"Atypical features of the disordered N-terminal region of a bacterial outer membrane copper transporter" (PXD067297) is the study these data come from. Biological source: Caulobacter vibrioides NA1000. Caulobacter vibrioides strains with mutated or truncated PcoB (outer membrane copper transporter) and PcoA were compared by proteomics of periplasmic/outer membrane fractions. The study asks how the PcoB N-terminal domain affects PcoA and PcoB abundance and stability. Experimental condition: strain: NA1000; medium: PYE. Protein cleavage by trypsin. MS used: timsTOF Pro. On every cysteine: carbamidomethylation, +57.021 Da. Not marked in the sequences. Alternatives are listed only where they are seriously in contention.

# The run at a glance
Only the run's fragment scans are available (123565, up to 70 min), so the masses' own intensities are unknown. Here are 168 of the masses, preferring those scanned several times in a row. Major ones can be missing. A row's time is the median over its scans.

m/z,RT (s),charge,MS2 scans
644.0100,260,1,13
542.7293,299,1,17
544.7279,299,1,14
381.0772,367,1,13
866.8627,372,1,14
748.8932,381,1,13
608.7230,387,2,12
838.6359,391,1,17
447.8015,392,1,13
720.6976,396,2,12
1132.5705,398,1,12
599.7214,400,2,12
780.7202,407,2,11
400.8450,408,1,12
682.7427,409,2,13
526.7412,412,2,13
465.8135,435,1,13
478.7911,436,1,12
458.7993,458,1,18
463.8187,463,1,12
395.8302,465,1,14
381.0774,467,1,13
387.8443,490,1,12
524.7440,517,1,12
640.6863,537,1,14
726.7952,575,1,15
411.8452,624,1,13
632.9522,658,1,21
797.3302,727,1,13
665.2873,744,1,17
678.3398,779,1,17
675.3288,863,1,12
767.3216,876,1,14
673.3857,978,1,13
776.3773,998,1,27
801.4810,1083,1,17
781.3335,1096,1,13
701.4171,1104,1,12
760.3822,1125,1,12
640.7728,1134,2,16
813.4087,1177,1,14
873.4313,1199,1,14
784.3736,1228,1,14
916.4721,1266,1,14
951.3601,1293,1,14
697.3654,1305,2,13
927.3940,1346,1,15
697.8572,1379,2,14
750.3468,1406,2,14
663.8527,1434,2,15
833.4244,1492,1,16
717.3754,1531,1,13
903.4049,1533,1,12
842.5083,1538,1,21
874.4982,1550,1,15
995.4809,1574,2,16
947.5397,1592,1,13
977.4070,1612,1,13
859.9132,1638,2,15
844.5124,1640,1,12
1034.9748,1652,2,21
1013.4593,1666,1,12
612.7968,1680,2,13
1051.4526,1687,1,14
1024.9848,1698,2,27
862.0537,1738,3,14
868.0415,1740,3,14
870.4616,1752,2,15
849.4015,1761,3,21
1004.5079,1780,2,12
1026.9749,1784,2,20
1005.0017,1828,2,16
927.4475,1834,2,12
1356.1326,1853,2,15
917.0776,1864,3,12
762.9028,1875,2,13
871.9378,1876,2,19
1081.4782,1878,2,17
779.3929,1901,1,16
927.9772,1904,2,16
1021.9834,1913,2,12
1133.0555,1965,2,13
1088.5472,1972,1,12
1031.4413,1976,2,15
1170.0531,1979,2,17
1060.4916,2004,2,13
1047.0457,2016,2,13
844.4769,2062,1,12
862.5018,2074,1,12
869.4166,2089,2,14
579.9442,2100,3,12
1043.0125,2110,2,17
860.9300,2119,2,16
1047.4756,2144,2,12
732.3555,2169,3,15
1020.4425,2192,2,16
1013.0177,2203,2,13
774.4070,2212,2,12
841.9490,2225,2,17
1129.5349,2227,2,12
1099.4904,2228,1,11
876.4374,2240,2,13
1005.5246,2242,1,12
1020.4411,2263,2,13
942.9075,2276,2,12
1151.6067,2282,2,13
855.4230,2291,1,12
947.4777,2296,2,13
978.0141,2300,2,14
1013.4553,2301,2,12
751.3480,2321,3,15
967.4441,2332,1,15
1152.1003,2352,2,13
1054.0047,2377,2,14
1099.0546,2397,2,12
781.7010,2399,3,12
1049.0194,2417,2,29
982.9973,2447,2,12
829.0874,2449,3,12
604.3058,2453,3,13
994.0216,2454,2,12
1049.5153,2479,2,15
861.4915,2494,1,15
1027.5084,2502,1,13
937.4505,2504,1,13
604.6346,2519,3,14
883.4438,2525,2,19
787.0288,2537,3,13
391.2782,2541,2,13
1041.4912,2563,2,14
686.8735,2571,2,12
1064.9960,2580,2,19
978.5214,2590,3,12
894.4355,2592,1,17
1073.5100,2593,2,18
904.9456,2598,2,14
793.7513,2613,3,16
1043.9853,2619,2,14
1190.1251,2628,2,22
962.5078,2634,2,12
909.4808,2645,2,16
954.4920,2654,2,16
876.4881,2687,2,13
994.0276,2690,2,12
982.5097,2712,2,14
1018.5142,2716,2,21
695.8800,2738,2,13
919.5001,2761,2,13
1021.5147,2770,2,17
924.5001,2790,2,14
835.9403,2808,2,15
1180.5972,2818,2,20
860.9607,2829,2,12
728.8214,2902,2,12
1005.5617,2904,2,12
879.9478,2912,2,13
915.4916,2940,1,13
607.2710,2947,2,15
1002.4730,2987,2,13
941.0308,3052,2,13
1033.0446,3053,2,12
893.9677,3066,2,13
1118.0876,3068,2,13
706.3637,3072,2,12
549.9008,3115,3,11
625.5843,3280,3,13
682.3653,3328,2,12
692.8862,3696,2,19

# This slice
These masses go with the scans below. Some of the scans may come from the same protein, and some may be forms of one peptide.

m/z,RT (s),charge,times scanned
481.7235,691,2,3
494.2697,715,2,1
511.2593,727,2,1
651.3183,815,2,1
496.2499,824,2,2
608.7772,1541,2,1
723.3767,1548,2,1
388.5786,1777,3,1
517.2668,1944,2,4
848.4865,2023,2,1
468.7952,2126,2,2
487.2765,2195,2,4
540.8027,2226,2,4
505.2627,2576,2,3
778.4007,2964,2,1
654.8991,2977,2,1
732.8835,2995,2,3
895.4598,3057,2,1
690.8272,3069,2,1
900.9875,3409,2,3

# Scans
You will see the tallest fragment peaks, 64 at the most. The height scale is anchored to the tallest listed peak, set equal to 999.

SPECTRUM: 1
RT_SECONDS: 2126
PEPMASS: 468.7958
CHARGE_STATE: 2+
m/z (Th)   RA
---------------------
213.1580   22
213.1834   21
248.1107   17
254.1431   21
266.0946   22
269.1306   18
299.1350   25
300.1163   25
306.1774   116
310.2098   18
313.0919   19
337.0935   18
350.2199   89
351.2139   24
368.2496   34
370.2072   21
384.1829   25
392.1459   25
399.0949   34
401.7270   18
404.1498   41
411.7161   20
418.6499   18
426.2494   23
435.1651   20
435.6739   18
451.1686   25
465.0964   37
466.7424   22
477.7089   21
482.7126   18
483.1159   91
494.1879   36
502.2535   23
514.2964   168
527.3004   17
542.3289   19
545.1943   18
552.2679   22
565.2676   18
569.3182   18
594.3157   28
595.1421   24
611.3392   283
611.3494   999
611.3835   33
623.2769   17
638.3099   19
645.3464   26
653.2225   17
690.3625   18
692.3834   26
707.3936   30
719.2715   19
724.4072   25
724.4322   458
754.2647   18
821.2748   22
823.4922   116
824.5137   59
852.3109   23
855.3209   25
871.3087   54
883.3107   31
Possible identities: {"IVIPIRPE": "95%"}
Peak assignments: y4 at 514.2964; y5 at 611.3494; y5^2 at 306.1774; y6 at 724.4322; y7 at 823.4922; b2 at 213.1580; y3-NH3 at 384.1829; y5-NH3 at 594.3157; internal-VIP at 310.2098

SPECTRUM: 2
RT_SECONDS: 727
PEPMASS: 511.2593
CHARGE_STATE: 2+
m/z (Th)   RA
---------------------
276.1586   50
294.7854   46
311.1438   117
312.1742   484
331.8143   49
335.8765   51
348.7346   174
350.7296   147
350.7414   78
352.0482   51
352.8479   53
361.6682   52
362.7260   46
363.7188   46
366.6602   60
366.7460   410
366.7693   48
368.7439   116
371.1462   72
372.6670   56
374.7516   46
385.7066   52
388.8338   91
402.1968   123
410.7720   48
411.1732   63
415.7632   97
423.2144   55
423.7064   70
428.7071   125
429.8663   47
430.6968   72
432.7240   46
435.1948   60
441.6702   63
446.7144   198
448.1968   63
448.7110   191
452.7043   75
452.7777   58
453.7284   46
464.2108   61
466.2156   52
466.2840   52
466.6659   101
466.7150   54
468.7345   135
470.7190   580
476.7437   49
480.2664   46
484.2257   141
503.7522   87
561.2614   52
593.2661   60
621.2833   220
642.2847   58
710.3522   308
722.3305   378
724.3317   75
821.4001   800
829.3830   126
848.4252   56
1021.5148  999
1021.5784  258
Possible identities: {"TVVTHGDHR": "99%"}
Peak assignments: y2 at 312.1742; y4 at 484.2257; y5 at 621.2833; y5^2 at 311.1438; y6 at 722.3305; y6^2 at 361.6682; y7 at 821.4001; b7 at 710.3522; y4-H2O at 466.2156; y7-H2O^2 at 402.1968; b8-H2O at 829.3830; precursor at 1021.5148

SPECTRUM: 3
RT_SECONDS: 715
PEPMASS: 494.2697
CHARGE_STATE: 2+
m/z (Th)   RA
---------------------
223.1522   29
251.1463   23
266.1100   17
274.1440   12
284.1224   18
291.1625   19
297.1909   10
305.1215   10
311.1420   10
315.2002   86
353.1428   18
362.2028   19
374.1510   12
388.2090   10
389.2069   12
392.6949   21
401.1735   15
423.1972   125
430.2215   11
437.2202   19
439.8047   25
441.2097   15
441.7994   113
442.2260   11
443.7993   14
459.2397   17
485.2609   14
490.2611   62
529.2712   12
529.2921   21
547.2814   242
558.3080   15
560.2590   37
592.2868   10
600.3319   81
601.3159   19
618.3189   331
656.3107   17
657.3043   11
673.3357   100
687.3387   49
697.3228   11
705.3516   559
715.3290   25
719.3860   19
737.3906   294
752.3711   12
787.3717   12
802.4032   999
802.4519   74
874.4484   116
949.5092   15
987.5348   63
Possible identities: {"IHHAVDPAK": "99%"}
Peak assignments: y3 at 315.2002; y4 at 430.2215; y5 at 529.2921; y6 at 600.3319; y7 at 737.3906; y8 at 874.4484; b2 at 251.1463; b3 at 388.2090; b4 at 459.2397; b5 at 558.3080; b6 at 673.3357; y3-H2O at 297.1909; y7-H2O at 719.3860; b7-H2O at 752.3711; a2 at 223.1522; precursor-H2O^2 at 485.2609; precursor at 987.5348; internal-DPA at 284.1224; internal-HAVD at 423.1972

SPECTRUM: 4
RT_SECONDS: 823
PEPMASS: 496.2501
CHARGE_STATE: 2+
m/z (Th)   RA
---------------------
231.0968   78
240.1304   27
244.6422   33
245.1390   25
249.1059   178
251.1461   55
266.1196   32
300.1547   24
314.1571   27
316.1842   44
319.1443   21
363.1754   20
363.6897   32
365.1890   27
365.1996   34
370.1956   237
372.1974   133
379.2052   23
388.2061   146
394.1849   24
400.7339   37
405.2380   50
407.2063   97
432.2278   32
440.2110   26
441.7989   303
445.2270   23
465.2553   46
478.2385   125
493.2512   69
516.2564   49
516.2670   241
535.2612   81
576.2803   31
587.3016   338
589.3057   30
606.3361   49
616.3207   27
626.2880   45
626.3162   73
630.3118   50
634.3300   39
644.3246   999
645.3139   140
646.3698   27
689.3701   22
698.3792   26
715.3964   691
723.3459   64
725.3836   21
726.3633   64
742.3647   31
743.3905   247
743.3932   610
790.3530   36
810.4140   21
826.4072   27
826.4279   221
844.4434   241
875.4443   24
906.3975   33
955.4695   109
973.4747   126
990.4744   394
Possible identities: {"HLHQAGVTE": "99%"}
Peak assignments: y2 at 249.1059; b2 at 251.1461; b3 at 388.2061; b4 at 516.2670; b5 at 587.3016; b6 at 644.3246; b7 at 743.3932; b7^2 at 372.1974; b8 at 844.4434; y2-H2O at 231.0968; y7-H2O at 723.3459; b3-H2O at 370.1956; b6-H2O at 626.3162; b6-NH3^2 at 314.1571; b7-H2O at 725.3836; b7-NH3 at 726.3633; b7-NH3^2 at 363.6897; b8-H2O at 826.4279; a7 at 715.3964; internal-LHQ at 379.2052

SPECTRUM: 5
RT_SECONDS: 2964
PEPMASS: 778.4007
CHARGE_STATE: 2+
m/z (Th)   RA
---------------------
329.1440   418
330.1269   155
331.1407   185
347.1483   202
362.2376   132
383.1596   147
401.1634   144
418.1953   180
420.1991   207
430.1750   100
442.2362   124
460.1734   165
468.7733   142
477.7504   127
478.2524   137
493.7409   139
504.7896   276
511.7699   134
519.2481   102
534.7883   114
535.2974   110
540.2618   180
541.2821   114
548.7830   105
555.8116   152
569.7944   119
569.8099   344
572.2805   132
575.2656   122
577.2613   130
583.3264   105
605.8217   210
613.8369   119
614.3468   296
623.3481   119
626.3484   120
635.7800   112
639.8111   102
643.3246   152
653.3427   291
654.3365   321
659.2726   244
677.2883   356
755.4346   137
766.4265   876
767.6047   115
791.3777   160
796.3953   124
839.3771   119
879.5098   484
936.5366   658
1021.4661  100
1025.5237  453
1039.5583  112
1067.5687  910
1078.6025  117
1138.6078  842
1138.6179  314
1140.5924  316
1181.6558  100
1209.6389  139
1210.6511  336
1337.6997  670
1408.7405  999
Possible identities: {"IAMSHLILGMAAQAE": "99%"}
Peak assignments: y4 at 418.1953; y7 at 677.2883; b5 at 540.2618; b6 at 653.3427; b7 at 766.4265; b8 at 879.5098; b9 at 936.5366; b9^2 at 468.7733; b10 at 1067.5687; b11 at 1138.6078; b11^2 at 569.8099; b12 at 1209.6389; b13 at 1337.6997; b14 at 1408.7405; y3-H2O at 329.1440; y3-NH3 at 330.1269; y4-NH3 at 401.1634; y7-H2O at 659.2726; a12 at 1181.6558; internal-GMAA at 331.1407

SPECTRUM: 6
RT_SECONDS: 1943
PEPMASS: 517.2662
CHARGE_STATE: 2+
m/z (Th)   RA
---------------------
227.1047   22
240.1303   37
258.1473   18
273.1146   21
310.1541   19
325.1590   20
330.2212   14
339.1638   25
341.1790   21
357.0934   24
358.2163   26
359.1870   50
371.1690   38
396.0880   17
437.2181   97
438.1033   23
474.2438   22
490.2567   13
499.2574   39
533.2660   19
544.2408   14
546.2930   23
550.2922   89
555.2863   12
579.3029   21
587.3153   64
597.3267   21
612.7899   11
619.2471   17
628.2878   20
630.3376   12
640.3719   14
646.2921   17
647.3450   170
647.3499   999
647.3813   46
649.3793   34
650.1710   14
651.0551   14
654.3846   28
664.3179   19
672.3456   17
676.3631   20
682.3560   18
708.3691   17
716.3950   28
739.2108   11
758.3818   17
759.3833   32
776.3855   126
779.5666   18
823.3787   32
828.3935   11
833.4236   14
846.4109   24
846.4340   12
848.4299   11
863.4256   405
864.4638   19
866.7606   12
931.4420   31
Possible identities: {"GLSEPLFDR": "99%"}
Peak assignments: y3 at 437.2181; y4 at 550.2922; y5 at 647.3499; y6 at 776.3855; y7 at 863.4256; b3 at 258.1473; b6 at 597.3267; y2-NH3 at 273.1146; y4-NH3 at 533.2660; y6-H2O at 758.3818; y7-NH3 at 846.4109; b3-H2O at 240.1303; b6-H2O at 579.3029; internal-EP at 227.1047

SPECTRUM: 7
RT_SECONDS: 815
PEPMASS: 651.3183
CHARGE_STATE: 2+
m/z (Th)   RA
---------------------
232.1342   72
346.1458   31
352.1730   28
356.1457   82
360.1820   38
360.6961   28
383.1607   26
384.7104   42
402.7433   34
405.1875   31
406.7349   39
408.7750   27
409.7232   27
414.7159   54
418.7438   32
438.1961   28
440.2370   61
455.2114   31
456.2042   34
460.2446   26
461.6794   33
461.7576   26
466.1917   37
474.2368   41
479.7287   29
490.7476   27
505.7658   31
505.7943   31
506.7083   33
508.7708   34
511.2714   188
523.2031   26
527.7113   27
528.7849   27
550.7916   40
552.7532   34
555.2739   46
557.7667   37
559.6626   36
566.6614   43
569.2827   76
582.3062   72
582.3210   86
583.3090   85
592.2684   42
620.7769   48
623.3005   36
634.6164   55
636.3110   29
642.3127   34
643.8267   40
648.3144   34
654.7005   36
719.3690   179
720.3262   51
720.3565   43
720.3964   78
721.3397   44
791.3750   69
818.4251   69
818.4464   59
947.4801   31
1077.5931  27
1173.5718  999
Possible identities: {"GAPEEVHAAAHGR": "99%"}
Peak assignments: y4 at 440.2370; y5 at 511.2714; y6 at 582.3062; y7 at 719.3690; y7^2 at 360.1820; y8 at 818.4464; y8^2 at 409.7232; y9 at 947.4801; y9^2 at 474.2368; y11 at 1173.5718; b7 at 720.3262; b8 at 791.3750; y3-NH3 at 352.1730; b5-H2O at 466.1917; precursor-H2O^2 at 642.3127; internal-PEE at 356.1457; internal-PEEV at 455.2114; internal-PEEVH at 592.2684

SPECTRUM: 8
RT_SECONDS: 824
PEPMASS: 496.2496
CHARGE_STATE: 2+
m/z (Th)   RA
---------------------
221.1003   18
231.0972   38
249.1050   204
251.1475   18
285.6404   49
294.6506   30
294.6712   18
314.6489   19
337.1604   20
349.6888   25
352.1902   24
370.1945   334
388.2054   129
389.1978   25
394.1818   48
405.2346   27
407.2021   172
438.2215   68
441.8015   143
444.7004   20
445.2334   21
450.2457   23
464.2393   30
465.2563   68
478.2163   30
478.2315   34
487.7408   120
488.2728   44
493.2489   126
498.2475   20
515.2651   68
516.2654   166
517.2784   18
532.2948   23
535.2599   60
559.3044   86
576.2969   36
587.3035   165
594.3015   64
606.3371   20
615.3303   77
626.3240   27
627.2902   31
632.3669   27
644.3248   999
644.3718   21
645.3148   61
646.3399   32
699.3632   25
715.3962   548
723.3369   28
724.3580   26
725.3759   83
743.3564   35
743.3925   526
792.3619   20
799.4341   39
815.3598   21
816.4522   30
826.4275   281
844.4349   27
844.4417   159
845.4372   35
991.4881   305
Same precursor as scan 4 and at about the same time. Recurring here: scan 4's b2, b3, b4, b5, b6, b7, b8 and y2.
Possible identities: {"HLHQAGVTE": "99%"}
Peak assignments: y2 at 249.1050; b2 at 251.1475; b3 at 388.2054; b4 at 516.2654; b5 at 587.3035; b6 at 644.3248; b7 at 743.3925; b8 at 844.4417; y2-H2O at 231.0972; y7-H2O at 723.3369; b3-H2O at 370.1945; b4-H2O at 498.2475; b5-NH3^2 at 285.6404; b6-NH3 at 627.2902; b7-H2O at 725.3759; b8-H2O at 826.4275; a4 at 488.2728; a5 at 559.3044; a7 at 715.3962; precursor-NH3^2 at 487.7408; precursor at 991.4881; internal-HQA at 337.1604; internal-HQAG at 394.1818; internal-LHQA at 450.2457

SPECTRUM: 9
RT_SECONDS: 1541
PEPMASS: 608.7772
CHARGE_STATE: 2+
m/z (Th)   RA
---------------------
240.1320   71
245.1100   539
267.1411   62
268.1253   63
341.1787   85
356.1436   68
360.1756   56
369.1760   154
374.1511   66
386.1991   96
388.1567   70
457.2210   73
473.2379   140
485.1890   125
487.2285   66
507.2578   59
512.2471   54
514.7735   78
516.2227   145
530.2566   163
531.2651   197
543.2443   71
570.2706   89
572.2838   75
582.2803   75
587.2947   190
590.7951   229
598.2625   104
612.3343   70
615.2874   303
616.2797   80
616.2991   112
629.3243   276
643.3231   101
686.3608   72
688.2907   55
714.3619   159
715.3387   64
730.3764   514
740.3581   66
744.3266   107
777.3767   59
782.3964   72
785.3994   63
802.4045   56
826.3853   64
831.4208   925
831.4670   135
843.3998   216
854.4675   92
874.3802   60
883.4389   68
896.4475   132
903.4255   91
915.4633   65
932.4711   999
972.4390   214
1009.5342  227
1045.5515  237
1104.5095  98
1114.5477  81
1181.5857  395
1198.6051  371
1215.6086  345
Possible identities: {"ACGVQVVEEPE": "99%"}
Peak assignments: y2 at 245.1100; y3 at 374.1511; b4 at 388.1567; b5 at 516.2227; b6 at 615.2874; b7 at 714.3619; b8 at 843.3998; b9 at 972.4390; y3-H2O at 356.1436; y4-H2O at 485.1890; b6-NH3 at 598.2625; b8-NH3 at 826.3853; a6 at 587.2947; a7 at 686.3608

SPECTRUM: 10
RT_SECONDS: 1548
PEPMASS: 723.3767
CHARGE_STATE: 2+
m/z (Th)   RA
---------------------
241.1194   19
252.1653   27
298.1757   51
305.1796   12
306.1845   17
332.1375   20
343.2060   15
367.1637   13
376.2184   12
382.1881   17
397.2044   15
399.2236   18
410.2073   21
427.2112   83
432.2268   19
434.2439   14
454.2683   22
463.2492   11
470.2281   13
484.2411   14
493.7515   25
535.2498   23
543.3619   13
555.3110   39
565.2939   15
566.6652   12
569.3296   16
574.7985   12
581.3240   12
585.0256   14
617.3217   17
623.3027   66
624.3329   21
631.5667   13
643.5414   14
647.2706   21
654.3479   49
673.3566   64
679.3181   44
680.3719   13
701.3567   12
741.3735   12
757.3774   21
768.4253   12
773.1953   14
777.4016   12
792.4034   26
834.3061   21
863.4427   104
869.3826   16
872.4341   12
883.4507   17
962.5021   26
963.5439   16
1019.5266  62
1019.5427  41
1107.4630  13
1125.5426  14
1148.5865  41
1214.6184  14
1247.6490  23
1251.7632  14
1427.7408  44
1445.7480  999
Possible identities: {"TPVQ[Deamidated]GVALDTSASAK": "99%"}
Peak assignments: y3 at 305.1796; y4 at 376.2184; y5 at 463.2492; y7 at 679.3181; y8 at 792.4034; y9 at 863.4427; y9^2 at 432.2268; y10 at 962.5021; y11 at 1019.5427; y12 at 1148.5865; y12^2 at 574.7985; y13 at 1247.6490; y13^2 at 624.3329; b3 at 298.1757; b4 at 427.2112; b5 at 484.2411; b7 at 654.3479; b6-H2O at 565.2939; a4 at 399.2236; precursor at 1445.7480

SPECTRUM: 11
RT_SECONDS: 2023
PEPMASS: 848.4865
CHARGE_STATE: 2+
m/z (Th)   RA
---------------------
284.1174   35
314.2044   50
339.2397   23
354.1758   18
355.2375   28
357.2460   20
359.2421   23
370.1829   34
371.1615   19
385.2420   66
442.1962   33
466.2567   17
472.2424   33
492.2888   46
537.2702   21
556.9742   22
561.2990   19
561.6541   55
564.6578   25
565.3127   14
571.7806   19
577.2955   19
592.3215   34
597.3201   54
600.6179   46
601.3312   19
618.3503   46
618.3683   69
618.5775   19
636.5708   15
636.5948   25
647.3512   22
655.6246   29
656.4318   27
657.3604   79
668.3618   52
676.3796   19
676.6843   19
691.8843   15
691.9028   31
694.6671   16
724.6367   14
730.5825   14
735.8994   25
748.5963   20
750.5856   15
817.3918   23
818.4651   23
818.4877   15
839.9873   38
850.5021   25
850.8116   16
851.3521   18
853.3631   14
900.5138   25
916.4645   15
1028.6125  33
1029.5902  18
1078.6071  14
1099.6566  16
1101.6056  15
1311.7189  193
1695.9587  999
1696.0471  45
Possible identities: {"LLSAPDAPITVTVDRK": "60%", "LISAPDAPITVTVDRK": "30%"}
These differ only by I and L, which have the same mass.
Peak assignments (first sequence): y5 at 618.3503; y7 at 818.4651; y9 at 1028.6125; y10 at 1099.6566; y12 at 1311.7189; y13^2 at 691.8843; b3 at 314.2044; b4 at 385.2420; b6 at 597.3201; b7 at 668.3618; b11 at 1078.6071; y5-NH3 at 601.3312; y12-H2O^2 at 647.3512; a4 at 357.2460; precursor at 1695.9587

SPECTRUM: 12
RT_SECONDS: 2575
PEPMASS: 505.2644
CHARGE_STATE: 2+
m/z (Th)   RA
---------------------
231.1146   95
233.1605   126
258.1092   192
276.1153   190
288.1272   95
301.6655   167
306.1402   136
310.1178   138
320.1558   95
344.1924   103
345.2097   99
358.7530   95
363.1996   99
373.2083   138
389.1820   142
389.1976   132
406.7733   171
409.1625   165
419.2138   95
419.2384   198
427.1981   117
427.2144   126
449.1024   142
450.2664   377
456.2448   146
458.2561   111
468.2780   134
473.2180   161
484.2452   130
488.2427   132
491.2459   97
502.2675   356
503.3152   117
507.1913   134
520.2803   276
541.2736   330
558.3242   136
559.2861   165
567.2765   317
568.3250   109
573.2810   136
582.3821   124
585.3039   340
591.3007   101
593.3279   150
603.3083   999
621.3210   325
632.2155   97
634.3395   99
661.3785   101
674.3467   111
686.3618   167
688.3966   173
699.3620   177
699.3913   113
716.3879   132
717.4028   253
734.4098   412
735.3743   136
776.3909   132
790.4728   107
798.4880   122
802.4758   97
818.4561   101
Possible identities: {"TGLFTTLQE": "90%"}
Peak assignments: y2 at 276.1153; y3 at 389.1976; y5 at 591.3007; b5 at 520.2803; b6 at 621.3210; b7 at 734.4098; y2-H2O at 258.1092; y4-NH3 at 473.2180; y5-H2O at 573.2810; b5-H2O at 502.2675; b6-H2O at 603.3083; b7-H2O at 716.3879; a6 at 593.3279

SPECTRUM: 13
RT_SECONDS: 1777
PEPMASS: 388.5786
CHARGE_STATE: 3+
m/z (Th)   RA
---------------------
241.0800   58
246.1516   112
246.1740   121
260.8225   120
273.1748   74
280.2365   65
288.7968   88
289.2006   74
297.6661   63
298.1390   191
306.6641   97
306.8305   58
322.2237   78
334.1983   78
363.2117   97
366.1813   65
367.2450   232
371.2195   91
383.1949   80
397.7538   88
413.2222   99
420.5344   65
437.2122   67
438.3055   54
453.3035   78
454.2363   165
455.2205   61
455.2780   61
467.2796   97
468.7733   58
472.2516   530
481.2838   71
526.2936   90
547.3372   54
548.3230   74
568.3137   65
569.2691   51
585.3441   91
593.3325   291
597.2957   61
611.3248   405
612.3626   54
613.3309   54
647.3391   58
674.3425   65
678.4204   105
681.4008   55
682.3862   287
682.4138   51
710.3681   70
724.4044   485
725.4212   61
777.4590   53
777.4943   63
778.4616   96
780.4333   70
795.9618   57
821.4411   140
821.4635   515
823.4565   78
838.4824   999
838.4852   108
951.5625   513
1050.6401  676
Relative to scan 1, this peptide measures about 227.14 Da heavier. Shifted by that mass: scan 1's y5 to 838.4852 (y7 here), y6 to 951.5625 (y8 here), y7 to 1050.6401 (y9 here).
Possible identities: {"IVIPIRPEAR": "98%"}
Peak assignments: y2 at 246.1516; y4 at 472.2516; y6^2 at 371.2195; y7 at 838.4852; y8 at 951.5625; y9 at 1050.6401; y4-H2O at 454.2363; y4-NH3 at 455.2205; y5-NH3 at 611.3248; y6-NH3 at 724.4044; y7-NH3 at 821.4635; y8-H2O^2 at 467.2796; internal-PEA at 298.1390; internal-PIR at 367.2450

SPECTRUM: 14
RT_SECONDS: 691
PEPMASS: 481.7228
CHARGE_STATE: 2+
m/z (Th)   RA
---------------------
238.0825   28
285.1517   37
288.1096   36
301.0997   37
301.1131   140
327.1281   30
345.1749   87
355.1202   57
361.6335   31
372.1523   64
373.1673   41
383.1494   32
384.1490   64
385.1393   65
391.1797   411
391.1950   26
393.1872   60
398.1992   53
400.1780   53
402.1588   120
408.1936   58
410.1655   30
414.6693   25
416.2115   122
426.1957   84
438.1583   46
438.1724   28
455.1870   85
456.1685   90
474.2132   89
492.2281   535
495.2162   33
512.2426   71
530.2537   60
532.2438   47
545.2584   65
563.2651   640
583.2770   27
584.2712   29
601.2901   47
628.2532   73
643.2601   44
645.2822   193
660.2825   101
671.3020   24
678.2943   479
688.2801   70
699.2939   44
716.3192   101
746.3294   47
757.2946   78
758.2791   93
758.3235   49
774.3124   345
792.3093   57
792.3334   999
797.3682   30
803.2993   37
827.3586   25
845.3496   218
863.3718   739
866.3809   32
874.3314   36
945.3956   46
Possible identities: no reliable match

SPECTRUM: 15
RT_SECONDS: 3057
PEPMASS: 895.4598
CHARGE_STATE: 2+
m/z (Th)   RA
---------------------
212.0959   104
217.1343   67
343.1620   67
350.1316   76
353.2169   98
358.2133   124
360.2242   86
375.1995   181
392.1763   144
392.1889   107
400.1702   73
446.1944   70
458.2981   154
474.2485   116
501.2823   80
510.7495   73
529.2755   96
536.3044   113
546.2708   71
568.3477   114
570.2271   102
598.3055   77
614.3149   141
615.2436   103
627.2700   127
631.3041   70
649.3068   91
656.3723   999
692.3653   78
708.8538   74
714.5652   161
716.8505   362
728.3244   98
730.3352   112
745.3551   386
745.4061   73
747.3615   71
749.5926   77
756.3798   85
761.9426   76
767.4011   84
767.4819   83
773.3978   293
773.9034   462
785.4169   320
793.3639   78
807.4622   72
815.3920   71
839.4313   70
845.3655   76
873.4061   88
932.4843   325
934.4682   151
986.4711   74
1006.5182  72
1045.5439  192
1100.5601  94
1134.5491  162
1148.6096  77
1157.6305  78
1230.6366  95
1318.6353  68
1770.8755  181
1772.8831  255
Possible identities: {"MILNGDTLFEPAIAER": "99%"}
Peak assignments: y3 at 375.1995; y6 at 656.3723; y7 at 785.4169; y8 at 932.4843; y13^2 at 716.8505; y14^2 at 773.3978; b3 at 358.2133; b5 at 529.2755; b7 at 745.3551; b10 at 1134.5491; y7-H2O at 767.4011; b7-NH3 at 728.3244; a2 at 217.1343; a5 at 501.2823; internal-PAIA at 353.2169; y14^2 isotope at 773.9034

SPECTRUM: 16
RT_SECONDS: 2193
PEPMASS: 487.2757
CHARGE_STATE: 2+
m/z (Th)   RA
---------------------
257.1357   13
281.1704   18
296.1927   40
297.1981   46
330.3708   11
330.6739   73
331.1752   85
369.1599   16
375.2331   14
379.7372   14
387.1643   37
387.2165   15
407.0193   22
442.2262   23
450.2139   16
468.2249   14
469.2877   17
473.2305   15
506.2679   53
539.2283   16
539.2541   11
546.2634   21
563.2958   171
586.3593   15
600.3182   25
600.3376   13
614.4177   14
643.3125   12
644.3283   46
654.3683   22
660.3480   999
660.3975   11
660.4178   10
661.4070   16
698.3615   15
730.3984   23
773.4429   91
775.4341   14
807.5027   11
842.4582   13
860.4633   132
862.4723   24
Possible identities: {"LSLPGMTVR": "99%"}
Peak assignments: y3 at 375.2331; y4 at 506.2679; y5 at 563.2958; y6 at 660.3480; y6^2 at 330.6739; y7 at 773.4429; y7^2 at 387.2165; y8 at 860.4633; y5-NH3 at 546.2634; y6-NH3 at 643.3125; y8-H2O at 842.4582; b3-H2O at 296.1927

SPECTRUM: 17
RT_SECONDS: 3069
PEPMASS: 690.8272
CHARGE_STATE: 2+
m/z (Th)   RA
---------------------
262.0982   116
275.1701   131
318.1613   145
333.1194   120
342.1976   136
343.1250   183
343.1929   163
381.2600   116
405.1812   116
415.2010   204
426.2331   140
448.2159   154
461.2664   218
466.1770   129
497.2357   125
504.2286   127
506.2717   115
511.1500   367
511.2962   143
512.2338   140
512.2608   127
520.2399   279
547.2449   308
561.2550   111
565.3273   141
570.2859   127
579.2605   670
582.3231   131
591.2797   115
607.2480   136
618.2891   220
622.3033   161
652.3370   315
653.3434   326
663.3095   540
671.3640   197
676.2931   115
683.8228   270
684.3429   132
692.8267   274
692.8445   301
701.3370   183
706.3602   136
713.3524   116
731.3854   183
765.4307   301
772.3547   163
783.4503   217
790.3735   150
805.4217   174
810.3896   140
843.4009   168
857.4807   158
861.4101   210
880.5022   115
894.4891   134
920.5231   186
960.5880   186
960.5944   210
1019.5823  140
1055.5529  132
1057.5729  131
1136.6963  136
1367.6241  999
Possible identities: {"SMNLATTAAMALGE": "80%"}
Peak assignments: y3 at 318.1613; y5 at 520.2399; y6 at 591.2797; b3 at 333.1194; b6 at 618.2891; b8 at 790.3735; b9 at 861.4101; b8-H2O at 772.3547; b9-H2O at 843.4009

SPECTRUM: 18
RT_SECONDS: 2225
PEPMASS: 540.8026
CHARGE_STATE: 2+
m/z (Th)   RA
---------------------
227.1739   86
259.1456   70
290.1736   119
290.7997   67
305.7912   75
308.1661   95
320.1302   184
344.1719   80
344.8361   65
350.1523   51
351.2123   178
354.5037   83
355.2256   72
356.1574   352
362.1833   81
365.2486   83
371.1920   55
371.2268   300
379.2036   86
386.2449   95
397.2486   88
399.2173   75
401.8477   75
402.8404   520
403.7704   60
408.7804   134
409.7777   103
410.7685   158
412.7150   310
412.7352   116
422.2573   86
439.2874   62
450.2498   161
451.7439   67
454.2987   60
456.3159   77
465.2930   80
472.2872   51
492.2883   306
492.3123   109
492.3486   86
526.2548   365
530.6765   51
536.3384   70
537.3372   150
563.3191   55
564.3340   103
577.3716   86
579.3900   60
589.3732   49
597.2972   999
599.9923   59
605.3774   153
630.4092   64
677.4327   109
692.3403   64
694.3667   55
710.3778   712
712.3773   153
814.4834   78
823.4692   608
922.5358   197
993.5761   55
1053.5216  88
Possible identities: {"SAVLLAGLHAE": "99%"}
Peak assignments: y3 at 356.1574; y5 at 526.2548; y6 at 597.2972; y7 at 710.3778; y8 at 823.4692; y9 at 922.5358; y10 at 993.5761; b4 at 371.2268; b6-H2O at 537.3372

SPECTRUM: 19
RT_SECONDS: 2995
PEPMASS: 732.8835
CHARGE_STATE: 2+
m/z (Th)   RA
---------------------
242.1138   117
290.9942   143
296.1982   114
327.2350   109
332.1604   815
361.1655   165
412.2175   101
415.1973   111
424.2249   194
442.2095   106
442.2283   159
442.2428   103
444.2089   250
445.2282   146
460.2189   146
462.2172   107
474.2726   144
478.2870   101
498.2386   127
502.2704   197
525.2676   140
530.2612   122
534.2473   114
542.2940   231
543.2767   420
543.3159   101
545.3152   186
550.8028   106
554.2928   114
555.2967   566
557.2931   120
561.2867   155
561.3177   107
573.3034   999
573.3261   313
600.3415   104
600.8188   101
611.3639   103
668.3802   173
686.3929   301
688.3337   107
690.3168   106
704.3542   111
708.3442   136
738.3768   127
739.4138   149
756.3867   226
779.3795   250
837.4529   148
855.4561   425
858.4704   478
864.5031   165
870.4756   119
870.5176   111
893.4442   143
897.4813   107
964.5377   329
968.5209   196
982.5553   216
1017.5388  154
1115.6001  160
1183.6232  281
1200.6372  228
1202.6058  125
Possible identities: {"SMILGALATGTTTVE": "90%"}
Peak assignments: y7 at 708.3442; y8 at 779.3795; b3 at 332.1604; b5 at 502.2704; b6 at 573.3034; b7 at 686.3929; b9 at 858.4704; y12-H2O at 1115.6001; b6-H2O at 555.2967; b7-H2O at 668.3802; b8-H2O at 739.4138; b10-H2O at 897.4813; b13-H2O at 1200.6372; a5 at 474.2726; a6 at 545.3152

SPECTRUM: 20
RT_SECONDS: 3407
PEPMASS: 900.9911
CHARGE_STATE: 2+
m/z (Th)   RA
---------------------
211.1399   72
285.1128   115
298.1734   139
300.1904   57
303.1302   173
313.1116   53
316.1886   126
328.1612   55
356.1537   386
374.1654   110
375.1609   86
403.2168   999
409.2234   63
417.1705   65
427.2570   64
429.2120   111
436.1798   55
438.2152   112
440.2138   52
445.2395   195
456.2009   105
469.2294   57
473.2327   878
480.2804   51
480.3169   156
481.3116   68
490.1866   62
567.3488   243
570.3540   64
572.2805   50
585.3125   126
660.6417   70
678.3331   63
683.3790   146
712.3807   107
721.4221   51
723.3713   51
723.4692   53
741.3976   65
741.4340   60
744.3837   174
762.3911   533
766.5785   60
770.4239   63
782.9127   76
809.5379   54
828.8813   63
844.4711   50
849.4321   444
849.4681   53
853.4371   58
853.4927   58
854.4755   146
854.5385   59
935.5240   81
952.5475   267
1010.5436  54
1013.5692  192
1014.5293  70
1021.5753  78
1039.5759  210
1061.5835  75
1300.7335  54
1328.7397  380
Possible identities: {"NSTAVPLGLVSPYVSPLS": "99%"}
Peak assignments: y3 at 316.1886; y4 at 403.2168; y7 at 762.3911; y8 at 849.4321; y10 at 1061.5835; y13 at 1328.7397; b3 at 303.1302; b4 at 374.1654; b5 at 473.2327; b7 at 683.3790; b10 at 952.5475; b11 at 1039.5759; y3-H2O at 298.1734; y7-H2O at 744.3837; b4-H2O at 356.1537; b5-NH3 at 456.2009; b8-NH3 at 723.3713; b10-NH3 at 935.5240; b11-H2O at 1021.5753; a5 at 445.2395; internal-LVS at 300.1904; internal-PLGLV at 480.3169; internal-PLGLVS at 567.3488

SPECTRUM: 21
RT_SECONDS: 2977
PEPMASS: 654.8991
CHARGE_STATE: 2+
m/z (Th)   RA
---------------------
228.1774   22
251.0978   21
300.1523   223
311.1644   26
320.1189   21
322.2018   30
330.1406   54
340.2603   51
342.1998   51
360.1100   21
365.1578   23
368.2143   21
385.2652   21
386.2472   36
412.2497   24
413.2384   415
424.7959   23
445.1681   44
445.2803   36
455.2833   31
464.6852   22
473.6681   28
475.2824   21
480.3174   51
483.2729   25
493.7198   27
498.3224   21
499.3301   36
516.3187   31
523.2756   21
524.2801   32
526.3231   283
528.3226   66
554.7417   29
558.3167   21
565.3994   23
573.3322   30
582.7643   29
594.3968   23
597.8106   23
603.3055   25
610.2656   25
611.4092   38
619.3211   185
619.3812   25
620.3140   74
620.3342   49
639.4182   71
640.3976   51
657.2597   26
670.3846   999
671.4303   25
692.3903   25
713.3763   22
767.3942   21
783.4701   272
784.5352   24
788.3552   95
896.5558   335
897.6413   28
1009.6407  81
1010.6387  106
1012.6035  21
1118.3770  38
Possible identities: {"ADILLIPGALGQK": "99%"}
Peak assignments: y4 at 445.2803; y5 at 516.3187; y6 at 573.3322; y7 at 670.3846; y8 at 783.4701; y9 at 896.5558; y10 at 1009.6407; y12^2 at 619.3812; b3 at 300.1523; b4 at 413.2384; b5 at 526.3231; b6 at 639.4182; a6 at 611.4092; internal-ILL at 340.2603; internal-DIL at 342.1998; internal-DILL at 455.2833; internal-PGALGQ at 524.2801

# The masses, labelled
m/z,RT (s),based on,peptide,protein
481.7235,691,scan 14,unlabelled,-
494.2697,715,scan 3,IHHAVDPAK,Integral membrane protein (A0A0H3C4C4)
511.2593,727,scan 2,TVVTHGDHR,aroA
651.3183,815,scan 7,GAPEEVHAAAHGR,trmL
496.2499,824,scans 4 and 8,HLHQAGVTE,Nucleotidyltransferase family protein (A0A0H3C7D9)
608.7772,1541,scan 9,ACGVQVVEEPE,aroA
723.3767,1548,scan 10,TPVQ[Deamidated]GVALDTSASAK,hemE
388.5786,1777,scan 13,IVIPIRPEAR,trmL
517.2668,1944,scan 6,GLSEPLFDR,hemE
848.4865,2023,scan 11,LLSAPDAPITVTVDRK (I or L uncertain),Nucleotidyltransferase family protein (A0A0H3C7D9)
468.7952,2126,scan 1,IVIPIRPE,trmL
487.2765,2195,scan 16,LSLPGMTVR,Nucleotidyltransferase family protein (A0A0H3C7D9)
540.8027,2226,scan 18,SAVLLAGLHAE,aroA
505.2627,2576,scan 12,TGLFTTLQE,aroA
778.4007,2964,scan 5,IAMSHLILGMAAQAE,aroA
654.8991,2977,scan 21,ADILLIPGALGQK,hemE
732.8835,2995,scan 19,SMILGALATGTTTVE,aroA
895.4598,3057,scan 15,MILNGDTLFEPAIAER,Nucleotidyltransferase family protein (A0A0H3C7D9)
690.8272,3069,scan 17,SMNLATTAAMALGE (uncertain),"trmL, if the peptide is right"
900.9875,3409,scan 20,NSTAVPLGLVSPYVSPLS,Lrp-family transcriptional regulator (A0A0H3CCW8)

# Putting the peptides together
- Scans 1, 7 and 13: 3 peptides of tRNA (cytidine(34)-2'-O)-methyltransferase (trmL, A0A0H3C4U6). These scans cover residues 106-128 of its 154 residues. Scan 17 may belong here too.
- Scans 2, 5, 9, 12, 18 and 19: 6 peptides of 3-phosphoshikimate 1-carboxyvinyltransferase (aroA, B8H6A8). These scans cover residues 30-44, 172-182, 272-280, 364-374 and 390-413 of its 443 residues.
- Scans 4, 8, 11, 15 and 16: 4 peptides of Nucleotidyltransferase family protein (CCNA_01210, A0A0H3C7D9). These scans cover residues 43-51, 70-78 and 107-138 of its 253 residues.
- Scans 6, 10 and 21: 3 peptides of Uroporphyrinogen decarboxylase (hemE, B8GW41). These scans cover residues 81-93, 215-223 and 263-277 of its 351 residues.